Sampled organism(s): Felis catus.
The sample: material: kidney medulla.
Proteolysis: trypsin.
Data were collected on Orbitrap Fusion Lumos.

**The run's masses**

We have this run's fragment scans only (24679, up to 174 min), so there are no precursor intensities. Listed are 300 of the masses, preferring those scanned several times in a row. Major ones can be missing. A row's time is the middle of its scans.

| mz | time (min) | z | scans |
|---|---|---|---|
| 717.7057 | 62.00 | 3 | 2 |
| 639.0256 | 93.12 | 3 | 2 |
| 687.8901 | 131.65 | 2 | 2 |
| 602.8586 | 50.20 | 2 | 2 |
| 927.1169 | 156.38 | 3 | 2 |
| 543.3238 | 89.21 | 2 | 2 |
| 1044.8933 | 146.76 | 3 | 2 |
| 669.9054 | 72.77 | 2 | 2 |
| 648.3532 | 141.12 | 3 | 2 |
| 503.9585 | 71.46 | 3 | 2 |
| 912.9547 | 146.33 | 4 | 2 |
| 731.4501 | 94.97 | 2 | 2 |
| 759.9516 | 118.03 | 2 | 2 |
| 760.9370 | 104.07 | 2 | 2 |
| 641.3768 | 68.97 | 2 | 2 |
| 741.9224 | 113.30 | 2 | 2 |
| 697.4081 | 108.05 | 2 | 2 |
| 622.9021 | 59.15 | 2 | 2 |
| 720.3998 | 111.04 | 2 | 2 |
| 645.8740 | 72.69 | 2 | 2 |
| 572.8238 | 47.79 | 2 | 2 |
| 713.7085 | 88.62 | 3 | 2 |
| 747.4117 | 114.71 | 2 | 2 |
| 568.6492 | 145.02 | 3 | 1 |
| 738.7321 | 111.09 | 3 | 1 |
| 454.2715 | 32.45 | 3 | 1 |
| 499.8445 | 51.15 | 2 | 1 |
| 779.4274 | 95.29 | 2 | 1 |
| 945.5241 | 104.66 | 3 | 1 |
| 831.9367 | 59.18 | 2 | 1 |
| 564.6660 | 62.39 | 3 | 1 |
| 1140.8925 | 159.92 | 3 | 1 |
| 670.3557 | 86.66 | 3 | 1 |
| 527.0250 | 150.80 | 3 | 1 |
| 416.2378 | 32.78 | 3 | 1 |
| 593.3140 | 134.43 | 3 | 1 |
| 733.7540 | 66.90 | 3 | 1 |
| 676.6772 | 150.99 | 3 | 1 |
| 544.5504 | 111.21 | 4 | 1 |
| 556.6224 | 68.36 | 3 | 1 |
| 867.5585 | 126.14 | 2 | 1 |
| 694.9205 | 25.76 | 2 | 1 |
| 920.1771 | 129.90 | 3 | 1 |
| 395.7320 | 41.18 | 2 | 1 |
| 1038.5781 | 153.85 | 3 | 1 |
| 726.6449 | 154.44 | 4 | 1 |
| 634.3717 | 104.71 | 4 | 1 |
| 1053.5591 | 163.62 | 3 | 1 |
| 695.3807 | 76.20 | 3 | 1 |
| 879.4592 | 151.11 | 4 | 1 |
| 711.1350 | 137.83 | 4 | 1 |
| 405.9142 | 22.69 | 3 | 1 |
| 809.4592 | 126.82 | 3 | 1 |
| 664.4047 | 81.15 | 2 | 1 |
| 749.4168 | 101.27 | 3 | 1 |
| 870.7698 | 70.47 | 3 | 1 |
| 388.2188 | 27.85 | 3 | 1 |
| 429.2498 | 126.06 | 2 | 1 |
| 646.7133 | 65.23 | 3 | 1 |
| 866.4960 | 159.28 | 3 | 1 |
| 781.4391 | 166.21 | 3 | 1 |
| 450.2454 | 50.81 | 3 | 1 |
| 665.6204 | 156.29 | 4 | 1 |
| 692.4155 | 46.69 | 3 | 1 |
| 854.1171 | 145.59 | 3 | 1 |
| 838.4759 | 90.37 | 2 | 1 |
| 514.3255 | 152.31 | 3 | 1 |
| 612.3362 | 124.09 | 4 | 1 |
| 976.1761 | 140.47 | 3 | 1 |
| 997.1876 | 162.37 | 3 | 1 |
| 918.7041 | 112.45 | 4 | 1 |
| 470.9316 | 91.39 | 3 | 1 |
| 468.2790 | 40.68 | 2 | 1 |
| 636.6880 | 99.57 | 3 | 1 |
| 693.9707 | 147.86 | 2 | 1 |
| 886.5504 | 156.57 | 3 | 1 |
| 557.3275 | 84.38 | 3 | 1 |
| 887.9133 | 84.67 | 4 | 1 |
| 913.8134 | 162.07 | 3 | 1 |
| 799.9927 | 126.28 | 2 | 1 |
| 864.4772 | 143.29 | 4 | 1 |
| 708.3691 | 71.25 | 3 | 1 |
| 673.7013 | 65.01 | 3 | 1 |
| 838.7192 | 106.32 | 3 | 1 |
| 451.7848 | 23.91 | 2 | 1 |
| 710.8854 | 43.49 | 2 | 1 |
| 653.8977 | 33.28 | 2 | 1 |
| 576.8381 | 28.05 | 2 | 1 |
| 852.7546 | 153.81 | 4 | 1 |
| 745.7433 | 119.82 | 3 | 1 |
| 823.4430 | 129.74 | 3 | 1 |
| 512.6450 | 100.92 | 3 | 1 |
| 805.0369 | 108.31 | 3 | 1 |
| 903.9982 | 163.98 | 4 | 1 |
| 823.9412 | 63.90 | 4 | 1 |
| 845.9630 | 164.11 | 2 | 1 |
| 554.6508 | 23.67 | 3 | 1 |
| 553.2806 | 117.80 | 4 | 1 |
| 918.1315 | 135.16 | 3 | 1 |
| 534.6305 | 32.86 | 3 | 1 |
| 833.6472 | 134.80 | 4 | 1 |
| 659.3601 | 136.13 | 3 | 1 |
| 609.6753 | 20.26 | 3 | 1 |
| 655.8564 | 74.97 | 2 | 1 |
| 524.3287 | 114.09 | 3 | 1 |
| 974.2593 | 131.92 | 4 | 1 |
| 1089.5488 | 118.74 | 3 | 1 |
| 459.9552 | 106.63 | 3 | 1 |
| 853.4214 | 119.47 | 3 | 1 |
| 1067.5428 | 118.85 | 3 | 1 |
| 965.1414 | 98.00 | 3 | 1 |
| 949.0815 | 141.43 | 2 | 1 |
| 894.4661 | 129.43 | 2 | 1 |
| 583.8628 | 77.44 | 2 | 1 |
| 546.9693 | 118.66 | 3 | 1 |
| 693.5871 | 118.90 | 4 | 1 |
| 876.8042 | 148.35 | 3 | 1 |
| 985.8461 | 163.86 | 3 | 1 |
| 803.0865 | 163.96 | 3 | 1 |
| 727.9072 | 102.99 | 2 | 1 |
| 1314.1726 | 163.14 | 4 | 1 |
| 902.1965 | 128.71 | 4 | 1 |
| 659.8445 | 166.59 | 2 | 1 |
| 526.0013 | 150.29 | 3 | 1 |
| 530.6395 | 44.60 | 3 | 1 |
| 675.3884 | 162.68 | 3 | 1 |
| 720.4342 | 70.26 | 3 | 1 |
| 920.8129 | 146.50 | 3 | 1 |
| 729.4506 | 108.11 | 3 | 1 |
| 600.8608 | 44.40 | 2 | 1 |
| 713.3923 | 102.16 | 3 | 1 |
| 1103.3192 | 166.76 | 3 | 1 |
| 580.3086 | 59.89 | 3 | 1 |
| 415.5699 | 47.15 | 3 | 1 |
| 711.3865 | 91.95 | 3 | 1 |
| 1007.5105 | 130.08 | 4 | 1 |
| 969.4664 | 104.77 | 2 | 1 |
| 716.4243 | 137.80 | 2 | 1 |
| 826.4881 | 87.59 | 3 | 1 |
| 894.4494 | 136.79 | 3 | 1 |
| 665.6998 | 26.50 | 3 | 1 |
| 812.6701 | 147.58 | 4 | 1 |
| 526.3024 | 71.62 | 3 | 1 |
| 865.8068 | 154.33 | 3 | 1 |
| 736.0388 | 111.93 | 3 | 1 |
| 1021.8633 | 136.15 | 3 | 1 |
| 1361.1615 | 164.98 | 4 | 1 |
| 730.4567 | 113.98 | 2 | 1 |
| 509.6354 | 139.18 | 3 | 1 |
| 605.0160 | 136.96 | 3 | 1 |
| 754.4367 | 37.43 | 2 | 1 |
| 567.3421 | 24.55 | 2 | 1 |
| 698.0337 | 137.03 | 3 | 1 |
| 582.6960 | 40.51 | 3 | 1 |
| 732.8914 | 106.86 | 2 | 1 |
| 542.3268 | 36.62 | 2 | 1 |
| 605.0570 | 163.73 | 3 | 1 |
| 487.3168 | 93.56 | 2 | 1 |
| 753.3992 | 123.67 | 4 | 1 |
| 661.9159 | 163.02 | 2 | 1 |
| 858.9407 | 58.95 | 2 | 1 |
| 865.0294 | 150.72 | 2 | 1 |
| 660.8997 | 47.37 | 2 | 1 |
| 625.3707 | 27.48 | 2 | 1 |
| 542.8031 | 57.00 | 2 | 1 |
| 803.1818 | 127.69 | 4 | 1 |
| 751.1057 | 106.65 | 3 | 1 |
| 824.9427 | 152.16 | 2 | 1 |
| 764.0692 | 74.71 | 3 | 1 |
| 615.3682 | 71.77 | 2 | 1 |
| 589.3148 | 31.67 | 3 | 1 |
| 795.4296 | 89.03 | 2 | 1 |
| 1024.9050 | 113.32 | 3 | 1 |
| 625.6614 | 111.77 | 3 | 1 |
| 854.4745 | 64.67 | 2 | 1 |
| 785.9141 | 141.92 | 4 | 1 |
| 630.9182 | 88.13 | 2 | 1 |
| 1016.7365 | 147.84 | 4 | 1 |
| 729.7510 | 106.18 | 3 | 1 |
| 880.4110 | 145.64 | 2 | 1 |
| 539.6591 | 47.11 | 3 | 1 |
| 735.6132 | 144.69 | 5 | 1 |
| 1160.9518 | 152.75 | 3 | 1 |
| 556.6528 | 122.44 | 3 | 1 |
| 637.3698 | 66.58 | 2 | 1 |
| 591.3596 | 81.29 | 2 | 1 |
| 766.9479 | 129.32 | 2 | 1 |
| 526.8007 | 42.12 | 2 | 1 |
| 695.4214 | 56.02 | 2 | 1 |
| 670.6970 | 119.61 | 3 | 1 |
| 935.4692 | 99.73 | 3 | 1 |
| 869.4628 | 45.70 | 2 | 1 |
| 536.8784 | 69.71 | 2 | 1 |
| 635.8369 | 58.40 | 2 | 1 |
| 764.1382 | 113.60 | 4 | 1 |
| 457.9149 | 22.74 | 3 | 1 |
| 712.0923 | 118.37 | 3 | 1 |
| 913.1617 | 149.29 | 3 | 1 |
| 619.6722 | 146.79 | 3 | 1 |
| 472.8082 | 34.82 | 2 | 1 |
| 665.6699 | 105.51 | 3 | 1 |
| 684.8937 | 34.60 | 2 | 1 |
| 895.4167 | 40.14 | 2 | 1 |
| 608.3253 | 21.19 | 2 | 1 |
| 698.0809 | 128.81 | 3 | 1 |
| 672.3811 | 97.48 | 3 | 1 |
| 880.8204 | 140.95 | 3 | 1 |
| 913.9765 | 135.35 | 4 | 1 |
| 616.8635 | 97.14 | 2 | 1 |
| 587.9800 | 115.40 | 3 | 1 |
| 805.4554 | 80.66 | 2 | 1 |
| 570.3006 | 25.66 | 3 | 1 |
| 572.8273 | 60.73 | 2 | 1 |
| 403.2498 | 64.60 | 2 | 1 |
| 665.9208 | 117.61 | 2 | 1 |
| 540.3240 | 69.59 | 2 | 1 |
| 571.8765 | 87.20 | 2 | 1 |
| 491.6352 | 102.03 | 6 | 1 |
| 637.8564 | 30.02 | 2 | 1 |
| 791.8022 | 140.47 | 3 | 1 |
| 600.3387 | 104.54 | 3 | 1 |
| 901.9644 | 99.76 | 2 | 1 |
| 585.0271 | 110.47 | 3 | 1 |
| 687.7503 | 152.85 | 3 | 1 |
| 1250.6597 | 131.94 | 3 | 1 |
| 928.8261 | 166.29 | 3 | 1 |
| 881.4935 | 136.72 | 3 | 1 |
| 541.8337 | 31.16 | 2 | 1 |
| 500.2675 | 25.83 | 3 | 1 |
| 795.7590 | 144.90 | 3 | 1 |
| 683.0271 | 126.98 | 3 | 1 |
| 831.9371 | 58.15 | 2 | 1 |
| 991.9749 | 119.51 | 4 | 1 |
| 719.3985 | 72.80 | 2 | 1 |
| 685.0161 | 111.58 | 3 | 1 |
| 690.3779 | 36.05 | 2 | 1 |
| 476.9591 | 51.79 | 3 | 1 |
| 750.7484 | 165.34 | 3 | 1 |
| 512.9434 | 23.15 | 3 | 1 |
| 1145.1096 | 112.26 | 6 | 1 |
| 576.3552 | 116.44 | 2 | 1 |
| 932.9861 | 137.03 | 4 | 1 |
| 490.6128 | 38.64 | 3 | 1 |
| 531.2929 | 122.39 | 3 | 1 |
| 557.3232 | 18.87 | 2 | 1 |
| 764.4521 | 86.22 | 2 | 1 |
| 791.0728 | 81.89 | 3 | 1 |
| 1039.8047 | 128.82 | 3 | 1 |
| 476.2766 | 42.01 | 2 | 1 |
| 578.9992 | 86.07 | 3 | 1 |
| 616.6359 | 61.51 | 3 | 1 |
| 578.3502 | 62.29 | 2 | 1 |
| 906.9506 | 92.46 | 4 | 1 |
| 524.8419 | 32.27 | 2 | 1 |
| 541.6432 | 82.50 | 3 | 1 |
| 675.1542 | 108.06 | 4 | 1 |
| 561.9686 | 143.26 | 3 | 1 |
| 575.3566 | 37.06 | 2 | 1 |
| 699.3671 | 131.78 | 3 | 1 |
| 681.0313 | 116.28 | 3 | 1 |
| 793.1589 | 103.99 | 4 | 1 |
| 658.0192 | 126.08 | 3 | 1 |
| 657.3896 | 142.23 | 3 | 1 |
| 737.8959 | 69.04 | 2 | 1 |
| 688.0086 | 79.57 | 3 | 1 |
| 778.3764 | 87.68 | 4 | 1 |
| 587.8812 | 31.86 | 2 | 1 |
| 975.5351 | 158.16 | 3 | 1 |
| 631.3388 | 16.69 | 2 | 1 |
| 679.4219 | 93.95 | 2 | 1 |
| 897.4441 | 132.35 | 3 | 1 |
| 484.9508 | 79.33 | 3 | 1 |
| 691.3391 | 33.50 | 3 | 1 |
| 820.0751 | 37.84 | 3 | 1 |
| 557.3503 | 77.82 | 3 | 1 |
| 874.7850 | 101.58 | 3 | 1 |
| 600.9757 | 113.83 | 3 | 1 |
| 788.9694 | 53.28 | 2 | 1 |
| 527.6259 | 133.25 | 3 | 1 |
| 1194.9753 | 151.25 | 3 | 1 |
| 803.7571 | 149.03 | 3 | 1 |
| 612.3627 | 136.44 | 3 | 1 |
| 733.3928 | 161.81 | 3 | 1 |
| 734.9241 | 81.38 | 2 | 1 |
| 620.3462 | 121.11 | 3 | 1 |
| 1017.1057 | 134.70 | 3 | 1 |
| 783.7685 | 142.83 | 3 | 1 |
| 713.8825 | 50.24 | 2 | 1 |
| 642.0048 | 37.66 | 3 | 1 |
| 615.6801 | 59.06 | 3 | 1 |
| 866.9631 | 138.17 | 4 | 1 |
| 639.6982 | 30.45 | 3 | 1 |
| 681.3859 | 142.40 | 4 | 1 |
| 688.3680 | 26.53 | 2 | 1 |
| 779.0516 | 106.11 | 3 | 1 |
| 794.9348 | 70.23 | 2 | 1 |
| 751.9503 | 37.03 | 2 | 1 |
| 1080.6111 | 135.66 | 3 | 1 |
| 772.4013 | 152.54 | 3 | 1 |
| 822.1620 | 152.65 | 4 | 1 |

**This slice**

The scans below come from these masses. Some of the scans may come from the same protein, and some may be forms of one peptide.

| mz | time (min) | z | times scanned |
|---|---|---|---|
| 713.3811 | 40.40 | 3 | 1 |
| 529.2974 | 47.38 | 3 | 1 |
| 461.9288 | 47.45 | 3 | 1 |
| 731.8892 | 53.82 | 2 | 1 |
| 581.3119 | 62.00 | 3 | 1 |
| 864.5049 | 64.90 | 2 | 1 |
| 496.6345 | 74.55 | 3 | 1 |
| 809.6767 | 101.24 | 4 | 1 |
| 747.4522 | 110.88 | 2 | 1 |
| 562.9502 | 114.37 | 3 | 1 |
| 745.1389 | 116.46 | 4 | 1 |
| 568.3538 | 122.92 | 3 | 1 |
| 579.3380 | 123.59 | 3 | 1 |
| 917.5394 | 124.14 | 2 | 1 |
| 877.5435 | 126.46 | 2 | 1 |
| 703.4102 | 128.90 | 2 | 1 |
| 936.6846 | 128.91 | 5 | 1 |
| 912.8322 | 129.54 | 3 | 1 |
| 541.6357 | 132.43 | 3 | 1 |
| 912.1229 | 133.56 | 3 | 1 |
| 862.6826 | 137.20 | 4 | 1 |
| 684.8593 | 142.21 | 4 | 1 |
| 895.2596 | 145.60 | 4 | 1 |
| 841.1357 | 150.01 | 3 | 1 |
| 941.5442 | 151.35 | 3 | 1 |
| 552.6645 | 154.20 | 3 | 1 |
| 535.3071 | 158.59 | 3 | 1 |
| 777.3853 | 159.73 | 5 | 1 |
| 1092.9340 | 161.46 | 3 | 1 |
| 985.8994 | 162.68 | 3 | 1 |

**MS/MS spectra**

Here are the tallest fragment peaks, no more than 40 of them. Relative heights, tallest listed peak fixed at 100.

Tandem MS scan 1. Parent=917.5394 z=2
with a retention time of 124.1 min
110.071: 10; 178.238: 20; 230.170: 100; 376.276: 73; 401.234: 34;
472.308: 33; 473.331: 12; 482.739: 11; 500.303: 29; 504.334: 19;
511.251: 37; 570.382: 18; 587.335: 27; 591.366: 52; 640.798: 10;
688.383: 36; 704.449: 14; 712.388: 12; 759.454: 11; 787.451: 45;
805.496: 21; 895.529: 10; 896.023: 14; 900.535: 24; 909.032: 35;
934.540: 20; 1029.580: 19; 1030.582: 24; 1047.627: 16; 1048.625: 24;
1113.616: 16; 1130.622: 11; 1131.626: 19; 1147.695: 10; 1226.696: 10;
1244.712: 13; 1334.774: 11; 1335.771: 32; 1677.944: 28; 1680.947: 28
Hits:
  [TMT6plex]-GNVSTVIETISQK[TMT6plex] [0.99]
From: Acyl-CoA dehydrogenase family member 9 (ACAD9, A0ABI7WV79)
Ion assignments: 230.170 cleaved tag, 376.276 y1, 591.366 y3, 787.451 b6, 688.383 b5, 909.032 precursor-NH3++, 401.234 b2, 472.308 a3, 500.303 b3, 587.335 b4, 900.535 b7, 1030.582 b8 M+1, 805.496 y5, 934.540 y6, 504.334 y2, 1029.580 b8, 1047.627 y7, 704.449 y4, 1130.622 b9, 1334.774 y10, 759.454 a6

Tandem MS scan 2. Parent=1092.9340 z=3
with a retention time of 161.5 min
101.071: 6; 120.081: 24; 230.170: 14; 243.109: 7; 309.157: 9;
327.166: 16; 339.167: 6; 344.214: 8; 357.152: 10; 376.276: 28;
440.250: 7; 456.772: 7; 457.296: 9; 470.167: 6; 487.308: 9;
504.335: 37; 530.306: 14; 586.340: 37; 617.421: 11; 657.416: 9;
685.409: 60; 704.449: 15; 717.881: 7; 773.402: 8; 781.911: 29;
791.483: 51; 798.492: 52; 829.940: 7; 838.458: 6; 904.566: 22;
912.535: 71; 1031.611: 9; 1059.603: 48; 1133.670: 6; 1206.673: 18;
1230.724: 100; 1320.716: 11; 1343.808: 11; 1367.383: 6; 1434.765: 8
Hits:
  [TMT6plex]-NLEVLNFFNNQIEELPTQISSLQK[TMT6plex] [0.99]
From: Disease resistance R13L4/SHOC-2-like LRR domain-containing protein (RSU1, A0ABI7YST8)
Ion assignments: 1230.724 y9, 912.535 b6, 685.409 b4, 798.492 b5, 791.483 y5, 1059.603 b7, 586.340 b3, 504.335 y2, 376.276 y1, 120.081 imm(F), 904.566 y6, 1206.673 b8, 327.166 int PTQ, 704.449 y4, 230.170 cleaved tag, 617.421 y3, 1320.716 b9, 1343.808 y10, 357.152 int NNQ, 457.296 b2, 309.157 int PTQ-H2O, 657.416 a4, 1031.611 a7, 487.308 y2-NH3, 344.214 b1, 1434.765 b10, 243.109 int NQ, 440.250 int LPTQ, 1133.670 y8, 101.071 imm(Q)

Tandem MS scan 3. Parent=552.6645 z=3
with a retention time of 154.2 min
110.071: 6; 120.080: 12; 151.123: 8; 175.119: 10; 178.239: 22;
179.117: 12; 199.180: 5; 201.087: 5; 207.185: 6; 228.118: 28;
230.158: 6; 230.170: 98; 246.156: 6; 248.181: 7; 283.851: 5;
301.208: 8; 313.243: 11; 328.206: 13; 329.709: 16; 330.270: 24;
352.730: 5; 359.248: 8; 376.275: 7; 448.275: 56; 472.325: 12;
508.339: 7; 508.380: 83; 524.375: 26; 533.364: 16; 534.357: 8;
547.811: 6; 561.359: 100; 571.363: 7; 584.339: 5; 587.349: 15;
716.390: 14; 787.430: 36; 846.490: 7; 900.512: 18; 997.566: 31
Hits:
  [TMT6plex]-AFIPPLAEDLLAR at M+1 [0.99]
From: ArfGAP with RhoGAP domain, ankyrin repeat and PH domain 1 (ARAP1, A0ABI7ZJL3)
Ion assignments: 561.359 b3, 230.170 cleaved tag, 448.275 b2, 787.430 y7, 997.566 y9, 900.512 y8, 533.364 a3, 587.349 y5, 716.390 y6, 472.325 y4, 120.080 imm(F), 175.119 y1, 301.208 b1, 547.811 y10++, 246.156 y2, 201.087 int AE

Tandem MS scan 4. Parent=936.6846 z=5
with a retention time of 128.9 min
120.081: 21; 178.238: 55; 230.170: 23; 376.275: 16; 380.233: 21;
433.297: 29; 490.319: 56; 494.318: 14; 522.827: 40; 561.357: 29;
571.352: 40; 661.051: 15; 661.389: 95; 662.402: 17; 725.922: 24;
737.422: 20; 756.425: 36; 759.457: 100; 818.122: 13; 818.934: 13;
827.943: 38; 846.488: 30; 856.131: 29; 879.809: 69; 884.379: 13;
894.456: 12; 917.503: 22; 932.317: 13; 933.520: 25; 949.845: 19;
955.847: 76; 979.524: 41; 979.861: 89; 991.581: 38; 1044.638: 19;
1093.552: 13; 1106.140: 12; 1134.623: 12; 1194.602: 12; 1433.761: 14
Hits:
  [TMT6plex]-K[TMT6plex]EGITGPPPDSSK[TMT6plex]PMGPSDAIDALSSDFTC[Carbamidomethyl]SSPTAGGK[TMT6plex] [0.99]
From: Calpastatin (CAST, A0ABI7WUM1)
Ion assignments: 759.457 y6, 661.389 b13+++, 979.861 b23+++ M+1, 955.847 b22+++, 879.809 b20+++, 490.319 y3, 979.524 b23+++, 571.352 b7++, 522.827 b6++, 991.581 b13++, 756.425 b16+++, 846.488 y7, 856.131 b19+++, 433.297 y2, 561.357 y4, 933.520 y8, 725.922 b10++, 230.170 cleaved tag, 917.503 b21+++, 120.081 imm(F), 380.233 y6++, 737.422 b15+++, 1044.638 b6, 662.402 y5, 376.275 y1, 494.318 b5++, 1093.552 y9, 1194.602 y10

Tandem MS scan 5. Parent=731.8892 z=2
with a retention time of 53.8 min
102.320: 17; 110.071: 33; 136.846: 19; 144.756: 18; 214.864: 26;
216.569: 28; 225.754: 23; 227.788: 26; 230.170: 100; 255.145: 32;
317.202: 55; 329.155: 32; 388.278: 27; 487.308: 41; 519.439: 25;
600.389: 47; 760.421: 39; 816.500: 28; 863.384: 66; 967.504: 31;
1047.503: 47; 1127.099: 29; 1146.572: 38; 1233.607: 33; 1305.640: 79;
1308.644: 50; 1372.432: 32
Hits:
  [TMT6plex]-SVALC[Carbamidomethyl]VTAC[Carbamidomethyl]PR [0.99]
From: Choline transporter-like protein (SLC44A1, A0ABI7WSL5)
Ion assignments: 230.170 cleaved tag, 863.384 y7, 317.202 b1, 1047.503 y9, 600.389 b4, 487.308 b3, 760.421 b5, 1146.572 y10, 255.145 y2-NH3, 388.278 a2

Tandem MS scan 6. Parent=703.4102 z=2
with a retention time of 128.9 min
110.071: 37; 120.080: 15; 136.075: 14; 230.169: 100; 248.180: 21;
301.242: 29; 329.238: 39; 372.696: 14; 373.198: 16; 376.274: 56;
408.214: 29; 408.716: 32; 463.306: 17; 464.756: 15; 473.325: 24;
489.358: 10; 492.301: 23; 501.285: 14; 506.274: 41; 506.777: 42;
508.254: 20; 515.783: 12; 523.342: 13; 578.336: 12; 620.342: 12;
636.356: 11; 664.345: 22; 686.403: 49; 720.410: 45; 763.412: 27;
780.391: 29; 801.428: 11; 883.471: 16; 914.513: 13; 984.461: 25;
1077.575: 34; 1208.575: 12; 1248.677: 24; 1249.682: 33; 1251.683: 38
Hits:
  [TMT6plex]-VYLDYFK[TMT6plex] [0.99]
From: Nicotinamide N-methyltransferase (NNMT, A0ABI7ZDY4)
Ion assignments: 230.169 cleaved tag, 376.274 y1, 686.403 y3, 720.410 b4, 329.238 b1, 1077.575 y6, 301.242 a1, 492.301 b2, 883.471 b5, 120.080 imm(F), 136.075 imm(Y), 523.342 y2, 914.513 y5, 801.428 y4

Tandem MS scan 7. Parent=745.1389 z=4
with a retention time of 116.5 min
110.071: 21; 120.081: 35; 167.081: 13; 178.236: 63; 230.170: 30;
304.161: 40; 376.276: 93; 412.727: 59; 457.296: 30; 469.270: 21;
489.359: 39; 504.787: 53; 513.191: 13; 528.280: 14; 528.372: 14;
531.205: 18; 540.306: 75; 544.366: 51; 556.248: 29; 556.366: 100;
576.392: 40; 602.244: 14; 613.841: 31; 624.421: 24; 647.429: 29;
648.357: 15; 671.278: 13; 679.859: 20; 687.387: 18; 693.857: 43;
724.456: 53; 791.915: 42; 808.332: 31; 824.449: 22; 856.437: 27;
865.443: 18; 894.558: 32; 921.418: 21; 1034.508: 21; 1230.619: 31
Hits:
  [TMT6plex]-LASGEHIAAFC[Carbamidomethyl]LTEPSSGSDAASIK[TMT6plex] [0.99]
From: Acyl-CoA dehydrogenase family member 9 (ACAD9, A0ABI7WV79)
Ion assignments: 376.276 y1, 540.306 b9++, 412.727 b6++, 504.787 b8++, 693.857 b11++, 791.915 b13-H2O++, 576.392 y3, 489.359 y2, 120.081 imm(F), 613.841 b10++, 230.170 cleaved tag, 647.429 y4, 856.437 b14-H2O++, 824.449 b6, 469.270 b7++, 110.071 imm(H), 865.443 b14++, 531.205 int PSSGSD, 687.387 b5
Apparently also in the isolation window: [TMT6plex]-AVGVPALGFSPM[Oxidation]NC[Carbamidomethyl]TPVLLHDHDER (4+, m/z 745.13): 304.161 y2, 457.296 b3, 556.248 y4, 556.366 b4, 671.278 y5, 724.456 b6, 808.332 y6, 894.558 b8, 921.418 y7, 1034.508 y8, 1230.619 y10

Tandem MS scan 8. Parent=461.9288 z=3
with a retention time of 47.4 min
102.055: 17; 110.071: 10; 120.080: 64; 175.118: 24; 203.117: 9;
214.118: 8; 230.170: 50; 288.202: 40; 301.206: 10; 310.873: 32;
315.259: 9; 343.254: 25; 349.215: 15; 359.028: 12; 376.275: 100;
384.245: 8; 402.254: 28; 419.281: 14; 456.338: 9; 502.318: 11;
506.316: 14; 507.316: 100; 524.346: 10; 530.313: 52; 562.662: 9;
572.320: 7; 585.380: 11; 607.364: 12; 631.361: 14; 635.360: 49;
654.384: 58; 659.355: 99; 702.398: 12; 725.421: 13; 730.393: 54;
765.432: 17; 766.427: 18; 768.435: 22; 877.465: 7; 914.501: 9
Hits:
  [TMT6plex]-ATQEAFMK[TMT6plex] [0.99]
From: Fructose-bisphosphate aldolase (ALDOB, A0ABI7WN22)
Ion assignments: 376.275 y1, 507.316 y2, 659.355 b4, 120.080 imm(F), 654.384 y3, 730.393 b5, 530.313 b3, 230.170 cleaved tag, 402.254 b2, 102.055 imm(E), 631.361 a4, 725.421 y4, 702.398 a5, 502.318 a3, 301.206 b1, 384.245 b2-H2O, 877.465 b6

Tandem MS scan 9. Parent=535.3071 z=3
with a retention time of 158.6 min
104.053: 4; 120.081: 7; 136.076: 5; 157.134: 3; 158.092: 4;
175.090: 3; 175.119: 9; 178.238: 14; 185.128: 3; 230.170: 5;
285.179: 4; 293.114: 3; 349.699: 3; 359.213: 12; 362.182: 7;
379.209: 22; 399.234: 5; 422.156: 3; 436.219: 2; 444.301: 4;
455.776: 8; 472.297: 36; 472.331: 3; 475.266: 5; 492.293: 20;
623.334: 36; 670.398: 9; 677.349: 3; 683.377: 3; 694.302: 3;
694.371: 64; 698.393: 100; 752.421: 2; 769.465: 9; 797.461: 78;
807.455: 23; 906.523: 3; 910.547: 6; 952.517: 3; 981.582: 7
Hits:
  [TMT6plex]-ELPEVIAMLGFR [0.99]
From: Catenin delta 1 (CTNND1, A0ABI8A0H2)
Ion assignments: 698.393 b4, 797.461 b5, 694.371 y6, 623.334 y5, 472.297 b2, 807.455 y7, 379.209 y3, 492.293 y4, 359.213 b1, 175.119 y1, 769.465 a5, 670.398 a4, 120.081 imm(F), 981.582 b7, 362.182 y3-NH3, 910.547 b6, 475.266 y4-NH3, 230.170 cleaved tag, 104.053 imm(M), 158.092 y1-NH3, 444.301 a2, 906.523 y8, 185.128 int IA, 157.134 int IA-CO, 677.349 y6-NH3

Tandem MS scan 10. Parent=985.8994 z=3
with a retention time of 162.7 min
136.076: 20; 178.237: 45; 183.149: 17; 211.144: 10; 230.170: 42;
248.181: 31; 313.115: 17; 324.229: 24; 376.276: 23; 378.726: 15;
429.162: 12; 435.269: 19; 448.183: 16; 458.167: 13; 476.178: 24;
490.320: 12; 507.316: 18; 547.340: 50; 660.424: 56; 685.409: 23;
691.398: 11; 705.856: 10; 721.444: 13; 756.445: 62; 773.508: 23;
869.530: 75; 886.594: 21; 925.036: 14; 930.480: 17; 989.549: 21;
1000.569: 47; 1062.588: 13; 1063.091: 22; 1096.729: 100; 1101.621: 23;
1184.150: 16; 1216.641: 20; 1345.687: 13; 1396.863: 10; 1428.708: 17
Hits:
  [TMT6plex]-VELNALMTDETISNVPILILGNK[TMT6plex] [0.99]
From: small monomeric GTPase (SAR1A, A0ABI7YVJ0)
Ion assignments: 1096.729 y8, 869.530 b6, 756.445 b5, 660.424 y4, 547.340 y3, 1000.569 b7, 230.170 cleaved tag, 324.229 int PIL, 1101.621 b8, 376.276 y1, 773.508 y5, 685.409 b4, 886.594 y6, 1216.641 b9, 183.149 int PI-CO, 1345.687 b10, 490.320 y2, 1396.863 y11, 211.144 int PI

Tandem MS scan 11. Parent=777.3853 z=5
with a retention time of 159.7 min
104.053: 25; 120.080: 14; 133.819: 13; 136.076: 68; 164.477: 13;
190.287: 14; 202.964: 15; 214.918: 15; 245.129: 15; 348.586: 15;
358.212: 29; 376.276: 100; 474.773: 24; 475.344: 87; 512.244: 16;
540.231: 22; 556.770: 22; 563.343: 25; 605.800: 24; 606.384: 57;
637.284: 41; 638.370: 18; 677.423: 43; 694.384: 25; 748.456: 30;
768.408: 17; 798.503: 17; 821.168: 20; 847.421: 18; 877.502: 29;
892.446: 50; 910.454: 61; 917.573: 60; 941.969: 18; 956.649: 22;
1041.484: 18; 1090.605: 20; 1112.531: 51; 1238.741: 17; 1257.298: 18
Hits:
  [TMT6plex]-AYVMESMAYLTAGMLDRPGFPDC[Carbamidomethyl]SIEAAMVK[TMT6plex] [0.90]
From: Acyl-CoA dehydrogenase family member 9 (ACAD9, A0ABI7WV79)
Ion assignments: 376.276 y1, 475.344 y2, 136.076 imm(Y), 910.454 b6, 606.384 y3, 1112.531 b8, 892.446 b6-H2O, 677.423 y4, 748.456 y5, 877.502 y6, 694.384 b4, 104.053 imm(M), 563.343 b3, 245.129 int FP, 120.080 imm(F)

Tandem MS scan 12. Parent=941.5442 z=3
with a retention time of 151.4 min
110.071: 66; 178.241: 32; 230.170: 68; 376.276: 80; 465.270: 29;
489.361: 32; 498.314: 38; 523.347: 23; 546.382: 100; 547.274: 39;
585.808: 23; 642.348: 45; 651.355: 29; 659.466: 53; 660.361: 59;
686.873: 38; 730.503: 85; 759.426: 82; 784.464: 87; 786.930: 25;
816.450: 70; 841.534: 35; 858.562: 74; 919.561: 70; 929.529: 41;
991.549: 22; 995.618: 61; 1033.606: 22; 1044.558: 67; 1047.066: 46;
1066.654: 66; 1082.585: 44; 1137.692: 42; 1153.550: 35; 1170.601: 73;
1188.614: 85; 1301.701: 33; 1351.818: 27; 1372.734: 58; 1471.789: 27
Hits:
  [TMT6plex]-MGEIVGLDGSIAVTLAAHQAIGLK[TMT6plex] [0.99]
From: Acyl-CoA dehydrogenase family member 9 (ACAD9, A0ABI7WV79)
Ion assignments: 546.382 y3, 730.503 y5, 1188.614 b10, 759.426 b5, 376.276 y1, 858.562 y6, 1170.601 b10-H2O, 816.450 b6, 230.170 cleaved tag, 1044.558 b8, 110.071 imm(H), 1066.654 y8, 995.618 y7, 660.361 b4, 1372.734 b12, 659.466 y4, 1047.066 b19++, 642.348 b4-H2O, 1082.585 b20++, 1137.692 y9, 929.529 b7, 547.274 b3, 498.314 y7++, 841.534 y6-NH3, 1301.701 b11, 489.361 y2, 1351.818 y11

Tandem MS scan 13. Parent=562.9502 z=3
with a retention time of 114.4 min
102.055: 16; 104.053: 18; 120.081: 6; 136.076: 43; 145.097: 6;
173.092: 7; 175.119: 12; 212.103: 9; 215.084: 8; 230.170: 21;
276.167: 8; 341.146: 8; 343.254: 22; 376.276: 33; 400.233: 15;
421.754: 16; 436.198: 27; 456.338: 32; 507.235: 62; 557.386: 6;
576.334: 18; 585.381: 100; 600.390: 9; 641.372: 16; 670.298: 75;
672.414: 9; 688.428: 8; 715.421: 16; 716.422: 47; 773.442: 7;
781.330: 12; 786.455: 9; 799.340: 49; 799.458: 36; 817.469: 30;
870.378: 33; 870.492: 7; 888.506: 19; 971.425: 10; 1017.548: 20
Hits:
  [TMT6plex]-LIEMTAEYAC[Carbamidomethyl]TR [0.99]
From: Acyl-CoA dehydrogenase family member 9 (ACAD9, A0ABI7WV79)
Ion assignments: 585.381 b3, 670.298 y5, 507.235 y4, 799.340 y6, 716.422 b4, 136.076 imm(Y), 799.458 b5-H2O, 870.378 y7, 456.338 b2, 817.469 b5, 436.198 y3, 343.254 b1, 230.170 cleaved tag, 1017.548 b7, 888.506 b6, 104.053 imm(M), 102.055 imm(E), 175.119 y1, 781.330 y6-H2O, 971.425 y8, 688.428 a4, 276.167 y2, 173.092 int TA, 870.492 b6-H2O, 557.386 a3, 145.097 int TA-CO

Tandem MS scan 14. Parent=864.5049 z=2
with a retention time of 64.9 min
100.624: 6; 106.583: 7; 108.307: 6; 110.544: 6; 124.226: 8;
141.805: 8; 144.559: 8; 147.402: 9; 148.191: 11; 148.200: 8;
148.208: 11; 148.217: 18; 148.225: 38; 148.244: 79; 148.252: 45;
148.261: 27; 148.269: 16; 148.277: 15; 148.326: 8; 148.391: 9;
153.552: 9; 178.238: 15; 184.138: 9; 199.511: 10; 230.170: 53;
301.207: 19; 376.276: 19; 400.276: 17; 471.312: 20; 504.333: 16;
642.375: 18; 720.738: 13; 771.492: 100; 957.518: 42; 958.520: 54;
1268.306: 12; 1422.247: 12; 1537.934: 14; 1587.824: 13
Hits: not identified

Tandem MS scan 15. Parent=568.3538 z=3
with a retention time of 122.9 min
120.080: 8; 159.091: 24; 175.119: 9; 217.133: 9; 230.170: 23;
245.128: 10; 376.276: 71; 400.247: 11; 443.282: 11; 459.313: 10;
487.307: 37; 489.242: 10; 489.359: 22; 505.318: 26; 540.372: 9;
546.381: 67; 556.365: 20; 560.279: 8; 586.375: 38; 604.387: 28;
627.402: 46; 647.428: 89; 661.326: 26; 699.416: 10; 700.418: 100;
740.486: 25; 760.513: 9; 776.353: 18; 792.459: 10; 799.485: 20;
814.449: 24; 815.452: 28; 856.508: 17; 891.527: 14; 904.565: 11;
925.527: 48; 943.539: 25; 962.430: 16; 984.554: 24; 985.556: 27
Hits:
  [TMT6plex]-GSIVNVGSITGLK[TMT6plex] [0.99]
From: 3-ketoacyl-[acyl-carrier-protein] reductase beta subunit (CBR4, A0ABI7WR61)
Ion assignments: 700.418 b5, 647.428 y4, 376.276 y1, 546.381 y3, 925.527 b8-H2O, 586.375 b4, 487.307 b3, 943.539 b8, 230.170 cleaved tag, 489.359 y2, 799.485 b6, 856.508 b7, 904.565 y7, 459.313 a3, 760.513 y5

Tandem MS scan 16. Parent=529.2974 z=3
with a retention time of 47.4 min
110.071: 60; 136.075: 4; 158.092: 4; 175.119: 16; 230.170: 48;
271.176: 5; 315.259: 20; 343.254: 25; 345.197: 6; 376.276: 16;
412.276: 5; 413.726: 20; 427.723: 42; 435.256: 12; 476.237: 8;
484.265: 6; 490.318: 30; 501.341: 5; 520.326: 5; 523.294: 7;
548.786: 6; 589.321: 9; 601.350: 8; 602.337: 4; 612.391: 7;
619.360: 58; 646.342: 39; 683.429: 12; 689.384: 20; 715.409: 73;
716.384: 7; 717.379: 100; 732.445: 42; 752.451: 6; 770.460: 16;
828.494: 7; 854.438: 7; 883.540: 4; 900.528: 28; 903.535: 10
Hits:
  [TMT6plex]-DMLGAHLENK[TMT6plex] [0.99]
From: NIF3-like protein 1 (NIF3L1, A0ABI7ZZB8)
Ion assignments: 717.379 b5, 110.071 imm(H), 619.360 y3, 230.170 cleaved tag, 427.723 b6++, 732.445 y4, 646.342 b4, 490.318 y2, 689.384 a5, 376.276 y1, 435.256 y5++, 589.321 b3, 476.237 b2, 601.350 y3-H2O, 854.438 b6, 523.294 precursor-H2O+++, 484.265 b7++, 345.197 b1, 548.786 b8++, 602.337 y3-NH3

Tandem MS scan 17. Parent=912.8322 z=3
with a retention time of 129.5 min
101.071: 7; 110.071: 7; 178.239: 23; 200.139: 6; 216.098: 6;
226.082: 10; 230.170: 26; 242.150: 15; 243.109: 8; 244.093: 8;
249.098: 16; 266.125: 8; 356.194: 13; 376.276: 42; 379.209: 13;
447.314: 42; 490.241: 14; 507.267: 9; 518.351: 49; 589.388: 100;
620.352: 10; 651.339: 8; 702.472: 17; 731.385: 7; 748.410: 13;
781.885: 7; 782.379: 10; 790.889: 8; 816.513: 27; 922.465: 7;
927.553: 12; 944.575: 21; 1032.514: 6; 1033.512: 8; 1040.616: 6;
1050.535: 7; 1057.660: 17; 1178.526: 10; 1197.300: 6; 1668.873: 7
Hits:
  QHLQIQSSQSSLNEVIQNIAAAK[TMT6plex] [0.99]
From: Glycine N-acyltransferase-like protein (GLYAT, A0ABI7YFY7)
Ion assignments: 589.388 y4, 518.351 y3, 447.314 y2, 376.276 y1, 816.513 y6, 230.170 cleaved tag, 944.575 y7, 702.472 y5, 1057.660 y8, 249.098 b2-NH3, 242.150 int LQ, 490.241 b4-NH3, 748.410 b6, 379.209 b3, 356.194 int IQN, 927.553 y7-NH3, 782.379 b14-NH3++, 620.352 b5, 226.082 int NE-H2O, 507.267 b4, 266.125 b2, 244.093 int NE, 790.889 b14++, 243.109 int QN, 1033.512 b9-NH3, 731.385 b6-NH3, 1050.535 b9, 101.071 a1, 110.071 imm(H), 781.885 b14-H2O++, 1032.514 b9-H2O, 216.098 int QS

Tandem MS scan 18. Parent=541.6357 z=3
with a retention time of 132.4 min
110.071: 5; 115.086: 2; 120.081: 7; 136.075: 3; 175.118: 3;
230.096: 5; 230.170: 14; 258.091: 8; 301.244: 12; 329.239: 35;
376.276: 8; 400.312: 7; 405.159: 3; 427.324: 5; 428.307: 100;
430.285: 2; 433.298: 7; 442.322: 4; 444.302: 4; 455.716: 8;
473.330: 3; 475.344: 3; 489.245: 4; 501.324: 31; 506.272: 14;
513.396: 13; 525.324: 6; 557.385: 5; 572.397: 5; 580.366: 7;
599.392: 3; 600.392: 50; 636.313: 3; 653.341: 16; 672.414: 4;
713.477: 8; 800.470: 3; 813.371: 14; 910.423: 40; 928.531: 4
Hits:
  [TMT6plex]-VTAVIPC[Carbamidomethyl]FPYAR [0.99]
From: ribose-phosphate diphosphokinase (PRPS2, A0ABI7VWH9)
Ion assignments: 600.392 b4, 910.423 y7, 329.239 b1, 501.324 b3, 653.341 y5, 230.170 cleaved tag, 813.371 y6, 506.272 y4, 301.244 a1, 713.477 b5, 258.091 int PC[Carbamidomethyl], 455.716 y7++, 120.081 imm(F), 572.397 a4, 230.096 int PC[Carbamidomethyl]-CO, 489.245 y4-NH3, 405.159 int PC[Carbamidomethyl]F, 175.118 y1, 136.075 imm(Y), 636.313 y5-NH3, 473.330 a3, 430.285 b2

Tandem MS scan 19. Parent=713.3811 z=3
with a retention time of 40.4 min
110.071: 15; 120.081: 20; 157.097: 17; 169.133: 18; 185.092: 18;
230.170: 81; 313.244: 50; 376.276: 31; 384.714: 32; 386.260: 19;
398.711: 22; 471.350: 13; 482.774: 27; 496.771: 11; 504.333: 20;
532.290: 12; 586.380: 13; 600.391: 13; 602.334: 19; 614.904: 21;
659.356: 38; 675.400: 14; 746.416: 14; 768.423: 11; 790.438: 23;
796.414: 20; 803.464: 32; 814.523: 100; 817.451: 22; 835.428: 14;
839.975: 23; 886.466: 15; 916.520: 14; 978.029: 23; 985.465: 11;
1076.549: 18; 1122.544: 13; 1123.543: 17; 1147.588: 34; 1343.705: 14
Hits:
  [TMT6plex]-SIGNGHPVAC[Carbamidomethyl]VATTQAVAR [0.90]
From: 5-phosphohydroxy-L-lysine phospho-lyase (PHYKPL, A0ABI7ZHG5)
Ion assignments: 230.170 cleaved tag, 1147.588 y11, 817.451 y8, 1076.549 y10, 110.071 imm(H), 1343.705 y13, 746.416 y7, 916.520 y9

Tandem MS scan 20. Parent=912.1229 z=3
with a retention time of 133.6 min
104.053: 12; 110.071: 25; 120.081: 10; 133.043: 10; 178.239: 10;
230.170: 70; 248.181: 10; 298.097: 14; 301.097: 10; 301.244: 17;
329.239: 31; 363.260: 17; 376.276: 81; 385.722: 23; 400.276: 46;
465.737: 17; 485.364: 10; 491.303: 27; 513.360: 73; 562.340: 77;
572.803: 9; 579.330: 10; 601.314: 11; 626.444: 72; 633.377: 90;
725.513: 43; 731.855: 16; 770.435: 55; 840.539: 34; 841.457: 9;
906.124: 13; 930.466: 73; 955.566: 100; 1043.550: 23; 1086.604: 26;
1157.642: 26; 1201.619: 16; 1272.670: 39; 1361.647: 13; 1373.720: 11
Hits:
  [TMT6plex]-VAILVDDMADTC[Carbamidomethyl]GTIC[Carbamidomethyl]HAADK[TMT6plex] [0.99]
From: ribose-phosphate diphosphokinase (PRPS2, A0ABI7VWH9)
Ion assignments: 955.566 b7, 633.377 y4, 376.276 y1, 562.340 y3, 513.360 b3, 930.466 y6, 626.444 b4, 230.170 cleaved tag, 770.435 y5, 400.276 b2, 725.513 b5, 1272.670 b10, 840.539 b6, 329.239 b1, 491.303 y2, 1086.604 b8, 1157.642 b9, 110.071 imm(H), 1043.550 y7, 385.722 y5++, 301.244 a1, 465.737 y6++, 1201.619 y9, 731.855 y11++, 298.097 int C[Carbamidomethyl]H, 906.124 precursor-H2O+++, 1361.647 y10, 104.053 imm(M), 1373.720 b11, 601.314 y9++, 133.043 imm(C(cam)), 485.364 a3, 572.803 y8++

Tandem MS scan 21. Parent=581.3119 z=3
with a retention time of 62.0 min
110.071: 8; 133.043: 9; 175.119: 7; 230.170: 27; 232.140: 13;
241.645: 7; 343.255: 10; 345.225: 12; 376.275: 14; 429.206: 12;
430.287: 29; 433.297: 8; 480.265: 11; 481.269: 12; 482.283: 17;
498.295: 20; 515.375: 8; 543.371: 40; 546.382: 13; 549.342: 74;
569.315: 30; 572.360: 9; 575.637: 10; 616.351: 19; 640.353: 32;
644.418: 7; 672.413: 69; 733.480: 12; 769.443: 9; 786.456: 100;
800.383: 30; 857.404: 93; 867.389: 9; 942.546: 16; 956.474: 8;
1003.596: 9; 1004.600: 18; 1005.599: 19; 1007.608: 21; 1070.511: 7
Hits:
  [TMT6plex]-ISLENVGC[Carbamidomethyl]ASHIGR [0.99]
From: PPM-type phosphatase domain-containing protein (PPM1K, A0ABI7ZDR5)
Ion assignments: 786.456 b5, 857.404 y8, 672.413 b4, 543.371 b3, 640.353 y6, 800.383 y7, 569.315 y5, 430.287 b2, 230.170 cleaved tag, 482.283 y4, 942.546 b7, 232.140 y2, 345.225 y3, 429.206 y8++, 343.255 b1, 575.637 precursor-NH3+++, 133.043 imm(C(cam)), 515.375 a3, 956.474 y9, 110.071 imm(H), 175.119 y1, 644.418 a4, 241.645 y4++, 1070.511 y10

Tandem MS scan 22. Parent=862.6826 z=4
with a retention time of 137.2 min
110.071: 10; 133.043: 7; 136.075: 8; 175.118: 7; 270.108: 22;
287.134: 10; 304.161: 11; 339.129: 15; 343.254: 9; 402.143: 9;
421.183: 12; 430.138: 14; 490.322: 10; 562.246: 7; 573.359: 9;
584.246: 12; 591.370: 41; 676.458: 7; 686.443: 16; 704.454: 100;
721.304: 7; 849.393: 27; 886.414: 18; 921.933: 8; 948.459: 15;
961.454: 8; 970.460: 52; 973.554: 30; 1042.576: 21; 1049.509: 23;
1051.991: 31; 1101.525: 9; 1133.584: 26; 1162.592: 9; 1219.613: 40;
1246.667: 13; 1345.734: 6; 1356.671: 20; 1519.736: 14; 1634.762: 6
Hits:
  [TMT6plex]-IFTLPGDC[Carbamidomethyl]LVYPAHDYHGLTVSTVEEER [0.99]
From: Metallo-beta-lactamase domain-containing protein (ETHE1, A0ABI7Z1N7)
Ion assignments: 704.454 b4, 970.460 y17++, 591.370 b3, 1219.613 y11, 1051.991 y18++, 973.554 b7, 849.393 y7, 1133.584 b8, 1049.509 y9, 270.108 int PGD, 1356.671 y12, 886.414 y15++, 686.443 b4-H2O, 948.459 y8, 430.138 int PGDC[Carbamidomethyl], 1519.736 y13, 1246.667 b9, 584.246 int PAHDY, 421.183 int PAHD, 304.161 y2, 287.134 y2-NH3, 490.322 b2, 110.071 imm(H), 1101.525 y19++, 1162.592 y10, 573.359 b3-H2O, 343.254 b1, 136.075 imm(Y), 961.454 y17-H2O++, 921.933 y16++, 175.118 y1, 676.458 a4, 721.304 int PAHDYH, 133.043 imm(C(cam)), 562.246 y4, 1634.762 y14, 1345.734 b10

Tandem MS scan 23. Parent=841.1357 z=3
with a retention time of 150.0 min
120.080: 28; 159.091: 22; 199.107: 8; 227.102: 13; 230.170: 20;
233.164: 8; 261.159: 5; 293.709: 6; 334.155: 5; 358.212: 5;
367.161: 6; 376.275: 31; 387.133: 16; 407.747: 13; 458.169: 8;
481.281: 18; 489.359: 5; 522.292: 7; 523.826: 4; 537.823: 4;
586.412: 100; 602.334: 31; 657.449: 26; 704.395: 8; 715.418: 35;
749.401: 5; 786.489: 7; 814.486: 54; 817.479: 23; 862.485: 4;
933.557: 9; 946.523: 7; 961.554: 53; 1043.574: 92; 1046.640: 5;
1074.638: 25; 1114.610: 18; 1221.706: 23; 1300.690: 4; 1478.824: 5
Hits:
  K[TMT6plex]EDLVFIFWAPEC[Carbamidomethyl]APLK[TMT6plex] [0.95]
  [TMT6plex]-KEDLVFIFWAPEC[Carbamidomethyl]APLK[TMT6plex] [0.05]
Positional isomers that this scan does not fully resolve.
From: ADF-H domain-containing protein (MANF, A0ABI7ZQ15)
Ion assignments for the leading candidate: 586.412 y3, 1043.574 y7, 814.486 b5, 961.554 b6, 715.418 b4, 376.275 y1, 602.334 b3, 120.080 imm(F), 657.449 y4, 1074.638 b7, 817.479 y5, 1221.706 b8, 159.091 imm(W), 230.170 cleaved tag, 1114.610 y8, 481.281 b6++, 387.133 int PEC[Carbamidomethyl], 227.102 int PE, 407.747 b5++, 933.557 a6, 458.169 int APEC[Carbamidomethyl], 233.164 int FI-CO, 704.395 b9++, 199.107 int PE-CO, 946.523 y6, 522.292 y7++, 786.489 a5, 293.709 y3++, 489.359 y2, 334.155 int FW, 358.212 b4++, 1046.640 a7, 1478.824 b10, 261.159 int FI, 537.823 b7++, 1300.690 y9

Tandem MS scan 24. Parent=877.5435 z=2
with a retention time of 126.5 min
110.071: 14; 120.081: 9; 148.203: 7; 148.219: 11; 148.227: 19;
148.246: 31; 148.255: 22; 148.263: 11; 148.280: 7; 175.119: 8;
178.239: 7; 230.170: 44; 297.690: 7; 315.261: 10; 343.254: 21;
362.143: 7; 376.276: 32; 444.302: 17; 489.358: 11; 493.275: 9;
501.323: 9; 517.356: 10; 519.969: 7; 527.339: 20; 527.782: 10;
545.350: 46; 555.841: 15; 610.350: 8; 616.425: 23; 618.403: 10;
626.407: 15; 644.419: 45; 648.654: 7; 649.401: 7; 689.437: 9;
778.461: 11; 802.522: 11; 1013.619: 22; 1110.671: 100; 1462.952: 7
Hits:
  [TMT6plex]-LTTVPPNIAELK[TMT6plex] [0.99]
From: Disease resistance R13L4/SHOC-2-like LRR domain-containing protein (RSU1, A0ABI7YST8)
Ion assignments: 1110.671 y8, 545.350 b3, 644.419 b4, 230.170 cleaved tag, 376.276 y1, 616.425 a4, 1013.619 y7, 343.254 b1, 527.339 b3-H2O, 444.302 b2, 626.407 b4-H2O, 555.841 y8++, 489.358 y2, 802.522 y5, 618.403 y3, 315.261 a1, 517.356 a3, 493.275 int PPNIA, 689.437 y4

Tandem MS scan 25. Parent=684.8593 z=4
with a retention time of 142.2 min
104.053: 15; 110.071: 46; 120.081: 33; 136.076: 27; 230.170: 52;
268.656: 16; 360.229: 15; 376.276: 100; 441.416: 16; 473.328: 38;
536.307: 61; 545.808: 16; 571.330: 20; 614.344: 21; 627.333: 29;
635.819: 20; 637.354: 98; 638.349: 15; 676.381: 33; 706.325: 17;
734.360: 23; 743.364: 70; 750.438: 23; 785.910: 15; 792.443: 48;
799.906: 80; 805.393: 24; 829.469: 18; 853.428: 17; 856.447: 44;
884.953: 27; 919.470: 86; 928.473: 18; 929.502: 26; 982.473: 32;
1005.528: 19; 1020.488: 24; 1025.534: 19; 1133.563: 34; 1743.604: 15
Hits:
  [TMT6plex]-TEDMVSQLHTNLLGSMLTC[Carbamidomethyl]K[TMT6plex] [0.99]
From: 3-ketoacyl-[acyl-carrier-protein] reductase beta subunit (CBR4, A0ABI7WR61)
Ion assignments: 376.276 y1, 637.354 y3, 919.470 b15-H2O++, 799.906 b12++, 743.364 b11++, 536.307 y2, 230.170 cleaved tag, 110.071 imm(H), 856.447 b13++, 1133.563 b8, 884.953 b14++, 1020.488 b7, 805.393 b5, 734.360 b11-H2O++, 750.438 y4, 635.819 b9++, 1025.534 y7, 928.473 b15++, 706.325 b4, 268.656 y2++, 104.053 imm(M)

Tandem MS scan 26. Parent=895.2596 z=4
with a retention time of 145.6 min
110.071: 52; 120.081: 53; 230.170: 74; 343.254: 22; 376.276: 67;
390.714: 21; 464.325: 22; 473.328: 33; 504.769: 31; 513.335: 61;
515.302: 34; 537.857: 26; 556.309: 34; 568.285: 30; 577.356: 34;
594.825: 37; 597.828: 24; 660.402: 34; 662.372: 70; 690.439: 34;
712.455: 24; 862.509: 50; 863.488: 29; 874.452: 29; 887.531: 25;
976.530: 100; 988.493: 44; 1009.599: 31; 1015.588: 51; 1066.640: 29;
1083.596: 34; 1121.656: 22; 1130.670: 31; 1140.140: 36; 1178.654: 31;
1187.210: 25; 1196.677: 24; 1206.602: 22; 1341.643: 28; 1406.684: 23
Hits:
  [TMT6plex]-EGVFPDNFAIQINELDK[TMT6plex]DFPK[TMT6plex]PK[TMT6plex] [0.90]
From: CD2 associated protein (CD2AP, A0ABI7XTI8)
Ion assignments: 230.170 cleaved tag, 662.372 b4, 376.276 y1, 120.081 imm(F), 988.493 b7, 515.302 b3, 473.328 y2, 1009.599 y11++, 874.452 b6, 537.857 y5++, 1121.656 y13-NH3++, 464.325 y4++, 1206.602 b9

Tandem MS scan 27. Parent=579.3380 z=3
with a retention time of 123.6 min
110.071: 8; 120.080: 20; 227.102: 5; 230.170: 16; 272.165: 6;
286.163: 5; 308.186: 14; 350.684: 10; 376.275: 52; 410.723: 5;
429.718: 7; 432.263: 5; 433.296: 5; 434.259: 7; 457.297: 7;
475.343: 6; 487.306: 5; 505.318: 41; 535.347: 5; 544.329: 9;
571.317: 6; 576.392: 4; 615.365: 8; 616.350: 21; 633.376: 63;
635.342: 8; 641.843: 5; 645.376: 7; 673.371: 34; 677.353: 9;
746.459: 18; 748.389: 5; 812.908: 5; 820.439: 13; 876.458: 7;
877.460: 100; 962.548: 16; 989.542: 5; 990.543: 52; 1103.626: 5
Hits:
  [TMT6plex]-NLSEFGLIQEK[TMT6plex] [0.99]
From: Acyl-CoA dehydrogenase family member 9 (ACAD9, A0ABI7WV79)
Ion assignments: 877.460 b6, 633.376 y3, 990.543 b7, 376.275 y1, 505.318 y2, 673.371 b4, 616.350 y3-NH3, 120.080 imm(F), 746.459 y4, 230.170 cleaved tag, 962.548 a7, 308.186 y3-H2O++, 820.439 b5, 544.329 b3, 615.365 y3-H2O, 645.376 a4, 457.297 b2, 487.306 y2-H2O, 1103.626 b8

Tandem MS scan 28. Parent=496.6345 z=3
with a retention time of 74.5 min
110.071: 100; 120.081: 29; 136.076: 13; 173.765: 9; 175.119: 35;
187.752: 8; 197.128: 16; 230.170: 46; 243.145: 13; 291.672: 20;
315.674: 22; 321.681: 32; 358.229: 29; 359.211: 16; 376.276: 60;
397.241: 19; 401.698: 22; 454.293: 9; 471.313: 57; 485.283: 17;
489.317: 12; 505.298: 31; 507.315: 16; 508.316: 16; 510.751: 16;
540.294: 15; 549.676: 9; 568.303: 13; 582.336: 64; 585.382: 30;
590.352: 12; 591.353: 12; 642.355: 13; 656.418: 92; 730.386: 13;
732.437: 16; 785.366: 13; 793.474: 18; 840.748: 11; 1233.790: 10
Hits:
  [TMT6plex]-ELLAHLPPVNR [0.99]
From: ArfGAP with RhoGAP domain, ankyrin repeat and PH domain 1 (ARAP1, A0ABI7ZJL3)
Ion assignments: 110.071 imm(H), 656.418 b4, 582.336 y5, 230.170 cleaved tag, 175.119 y1, 585.382 b3, 291.672 y5++, 397.241 b5++, 793.474 b5, 485.283 y4, 197.128 int PV, 359.211 b1, 243.145 y4++

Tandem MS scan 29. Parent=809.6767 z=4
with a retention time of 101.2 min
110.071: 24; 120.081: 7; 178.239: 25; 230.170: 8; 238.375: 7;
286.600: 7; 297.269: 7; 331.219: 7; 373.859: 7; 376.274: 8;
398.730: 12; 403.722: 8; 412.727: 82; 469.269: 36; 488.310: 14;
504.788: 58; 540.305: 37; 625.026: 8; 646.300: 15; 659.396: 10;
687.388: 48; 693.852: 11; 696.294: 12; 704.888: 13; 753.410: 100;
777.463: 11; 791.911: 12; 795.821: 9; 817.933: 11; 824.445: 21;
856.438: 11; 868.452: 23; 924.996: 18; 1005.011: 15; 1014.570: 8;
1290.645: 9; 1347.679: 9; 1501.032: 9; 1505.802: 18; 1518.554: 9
Hits:
  [TMT6plex]-LASGEHIAAFC[Carbamidomethyl]LTEPSSGSDAASIK[TMT6plex]TR at M+1 [0.90]
From: Acyl-CoA dehydrogenase family member 9 (ACAD9, A0ABI7WV79)
Ion assignments: 753.410 y13++, 412.727 b6++, 504.788 b8++, 687.388 b5, 540.305 b9++, 469.269 b7++, 110.071 imm(H), 868.452 y15++, 824.445 b6, 924.996 y16++, 1505.802 y13, 1005.011 y17++, 488.310 y7++, 704.888 y12++, 791.911 b13-H2O++, 817.933 y14++, 693.852 b11++, 856.438 b14-H2O++, 659.396 a5, 230.170 cleaved tag, 403.722 b6-H2O++, 120.081 imm(F)

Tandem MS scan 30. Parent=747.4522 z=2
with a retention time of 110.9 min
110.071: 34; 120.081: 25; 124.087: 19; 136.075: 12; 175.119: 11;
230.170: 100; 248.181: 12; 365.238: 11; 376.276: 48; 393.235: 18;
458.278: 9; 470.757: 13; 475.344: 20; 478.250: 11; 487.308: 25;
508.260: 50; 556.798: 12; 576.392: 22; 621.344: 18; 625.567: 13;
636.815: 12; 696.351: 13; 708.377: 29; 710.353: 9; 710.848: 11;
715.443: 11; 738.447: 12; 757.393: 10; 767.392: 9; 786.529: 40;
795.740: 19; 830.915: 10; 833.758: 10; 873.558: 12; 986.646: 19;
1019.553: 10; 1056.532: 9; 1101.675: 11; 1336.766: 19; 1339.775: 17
Hits:
  [TMT6plex]-YDLSPITVK[TMT6plex] [0.99]
From: Endoplasmic reticulum-Golgi intermediate compartment protein (ERGIC1, A0ABI7YZG3)
Ion assignments: 230.170 cleaved tag, 508.260 b2, 376.276 y1, 786.529 y5, 708.377 b4, 576.392 y3, 475.344 y2, 986.646 y7, 393.235 b1, 621.344 b3, 136.075 imm(Y), 738.447 precursor-H2O++, 873.558 y6, 365.238 a1, 1101.675 y8, 1019.553 b7

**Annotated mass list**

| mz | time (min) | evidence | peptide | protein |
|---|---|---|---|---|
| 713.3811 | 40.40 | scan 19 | [TMT6plex]-SIGNGHPVAC[Carbamidomethyl]VATTQAVAR | PHYKPL |
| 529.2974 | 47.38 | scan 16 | [TMT6plex]-DMLGAHLENK[TMT6plex] | NIF3L1 |
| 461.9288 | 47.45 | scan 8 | [TMT6plex]-ATQEAFMK[TMT6plex] | ALDOB |
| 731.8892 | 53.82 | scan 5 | [TMT6plex]-SVALC[Carbamidomethyl]VTAC[Carbamidomethyl]PR | SLC44A1 |
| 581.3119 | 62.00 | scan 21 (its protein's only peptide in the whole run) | [TMT6plex]-ISLENVGC[Carbamidomethyl]ASHIGR | PPM1K (rests on one peptide) |
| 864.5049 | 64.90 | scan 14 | unknown | - |
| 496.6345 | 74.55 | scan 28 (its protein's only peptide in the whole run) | [TMT6plex]-ELLAHLPPVNR | ARAP1 (rests on one peptide) |
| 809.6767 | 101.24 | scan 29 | [TMT6plex]-LASGEHIAAFC[Carbamidomethyl]LTEPSSGSDAASIK[TMT6plex]TR at M+1 | ACAD9 |
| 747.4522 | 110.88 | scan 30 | [TMT6plex]-YDLSPITVK[TMT6plex] | ERGIC1 |
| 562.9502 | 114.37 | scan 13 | [TMT6plex]-LIEMTAEYAC[Carbamidomethyl]TR | ACAD9 |
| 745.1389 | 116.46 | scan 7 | [TMT6plex]-LASGEHIAAFC[Carbamidomethyl]LTEPSSGSDAASIK[TMT6plex] | ACAD9 |
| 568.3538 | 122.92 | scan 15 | [TMT6plex]-GSIVNVGSITGLK[TMT6plex] | CBR4 |
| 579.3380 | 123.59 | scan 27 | [TMT6plex]-NLSEFGLIQEK[TMT6plex] | ACAD9 |
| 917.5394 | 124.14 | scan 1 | [TMT6plex]-GNVSTVIETISQK[TMT6plex] | ACAD9 |
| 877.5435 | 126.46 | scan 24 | [TMT6plex]-LTTVPPNIAELK[TMT6plex] | RSU1 |
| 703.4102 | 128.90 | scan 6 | [TMT6plex]-VYLDYFK[TMT6plex] | NNMT |
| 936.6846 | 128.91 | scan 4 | [TMT6plex]-K[TMT6plex]EGITGPPPDSSK[TMT6plex]PMGPSDAIDALSSDFTC[Carbamidomethyl]SSPTAGGK[TMT6plex] | CAST |
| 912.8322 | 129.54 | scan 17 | QHLQIQSSQSSLNEVIQNIAAAK[TMT6plex] | GLYAT |
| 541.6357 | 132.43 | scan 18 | [TMT6plex]-VTAVIPC[Carbamidomethyl]FPYAR | PRPS2 |
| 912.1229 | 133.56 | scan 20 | [TMT6plex]-VAILVDDMADTC[Carbamidomethyl]GTIC[Carbamidomethyl]HAADK[TMT6plex] | PRPS2 |
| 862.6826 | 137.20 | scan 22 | [TMT6plex]-IFTLPGDC[Carbamidomethyl]LVYPAHDYHGLTVSTVEEER | ETHE1 |
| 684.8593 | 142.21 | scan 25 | [TMT6plex]-TEDMVSQLHTNLLGSMLTC[Carbamidomethyl]K[TMT6plex] | CBR4 |
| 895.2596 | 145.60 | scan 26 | [TMT6plex]-EGVFPDNFAIQINELDK[TMT6plex]DFPK[TMT6plex]PK[TMT6plex] | CD2AP |
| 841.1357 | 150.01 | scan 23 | K[TMT6plex]EDLVFIFWAPEC[Carbamidomethyl]APLK[TMT6plex] (site uncertain) | MANF |
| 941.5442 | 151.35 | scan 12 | [TMT6plex]-MGEIVGLDGSIAVTLAAHQAIGLK[TMT6plex] | ACAD9 |
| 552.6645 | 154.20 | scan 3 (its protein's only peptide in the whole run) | [TMT6plex]-AFIPPLAEDLLAR at M+1 | ARAP1 (rests on one peptide) |
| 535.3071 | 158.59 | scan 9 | [TMT6plex]-ELPEVIAMLGFR | CTNND1 |
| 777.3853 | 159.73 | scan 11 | [TMT6plex]-AYVMESMAYLTAGMLDRPGFPDC[Carbamidomethyl]SIEAAMVK[TMT6plex] | ACAD9 |
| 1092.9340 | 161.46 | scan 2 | [TMT6plex]-NLEVLNFFNNQIEELPTQISSLQK[TMT6plex] | RSU1 |
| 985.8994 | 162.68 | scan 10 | [TMT6plex]-VELNALMTDETISNVPILILGNK[TMT6plex] | SAR1A |

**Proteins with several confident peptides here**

- Scans 1, 7, 11, 12, 13, 27 and 29: 7 peptides of Acyl-CoA dehydrogenase family member 9 (ACAD9, A0ABI7WV79). These scans cover residues 128-151, 169-195, 318-329, 335-345, 353-383 and 458-470 of its 621 residues.
- Scans 2 and 24: 2 peptides of Disease resistance R13L4/SHOC-2-like LRR domain-containing protein (RSU1, A0ABI7YST8). These scans cover residues 52-87 of its 277 residues.
- Scans 3 and 28: 2 peptides of ArfGAP with RhoGAP domain, ankyrin repeat and PH domain 1 (ARAP1, A0ABI7ZJL3). These scans cover residues 872-884 and 1093-1103 of its 1463 residues.
- Scans 15 and 25: 2 peptides of 3-ketoacyl-[acyl-carrier-protein] reductase beta subunit (CBR4, A0ABI7WR61). These scans cover residues 97-116 and 128-140 of its 237 residues.
- Scans 18 and 20: 2 peptides of ribose-phosphate diphosphokinase (PRPS2, A0ABI7VWH9). These scans cover residues 85-96 and 216-236 of its 319 residues.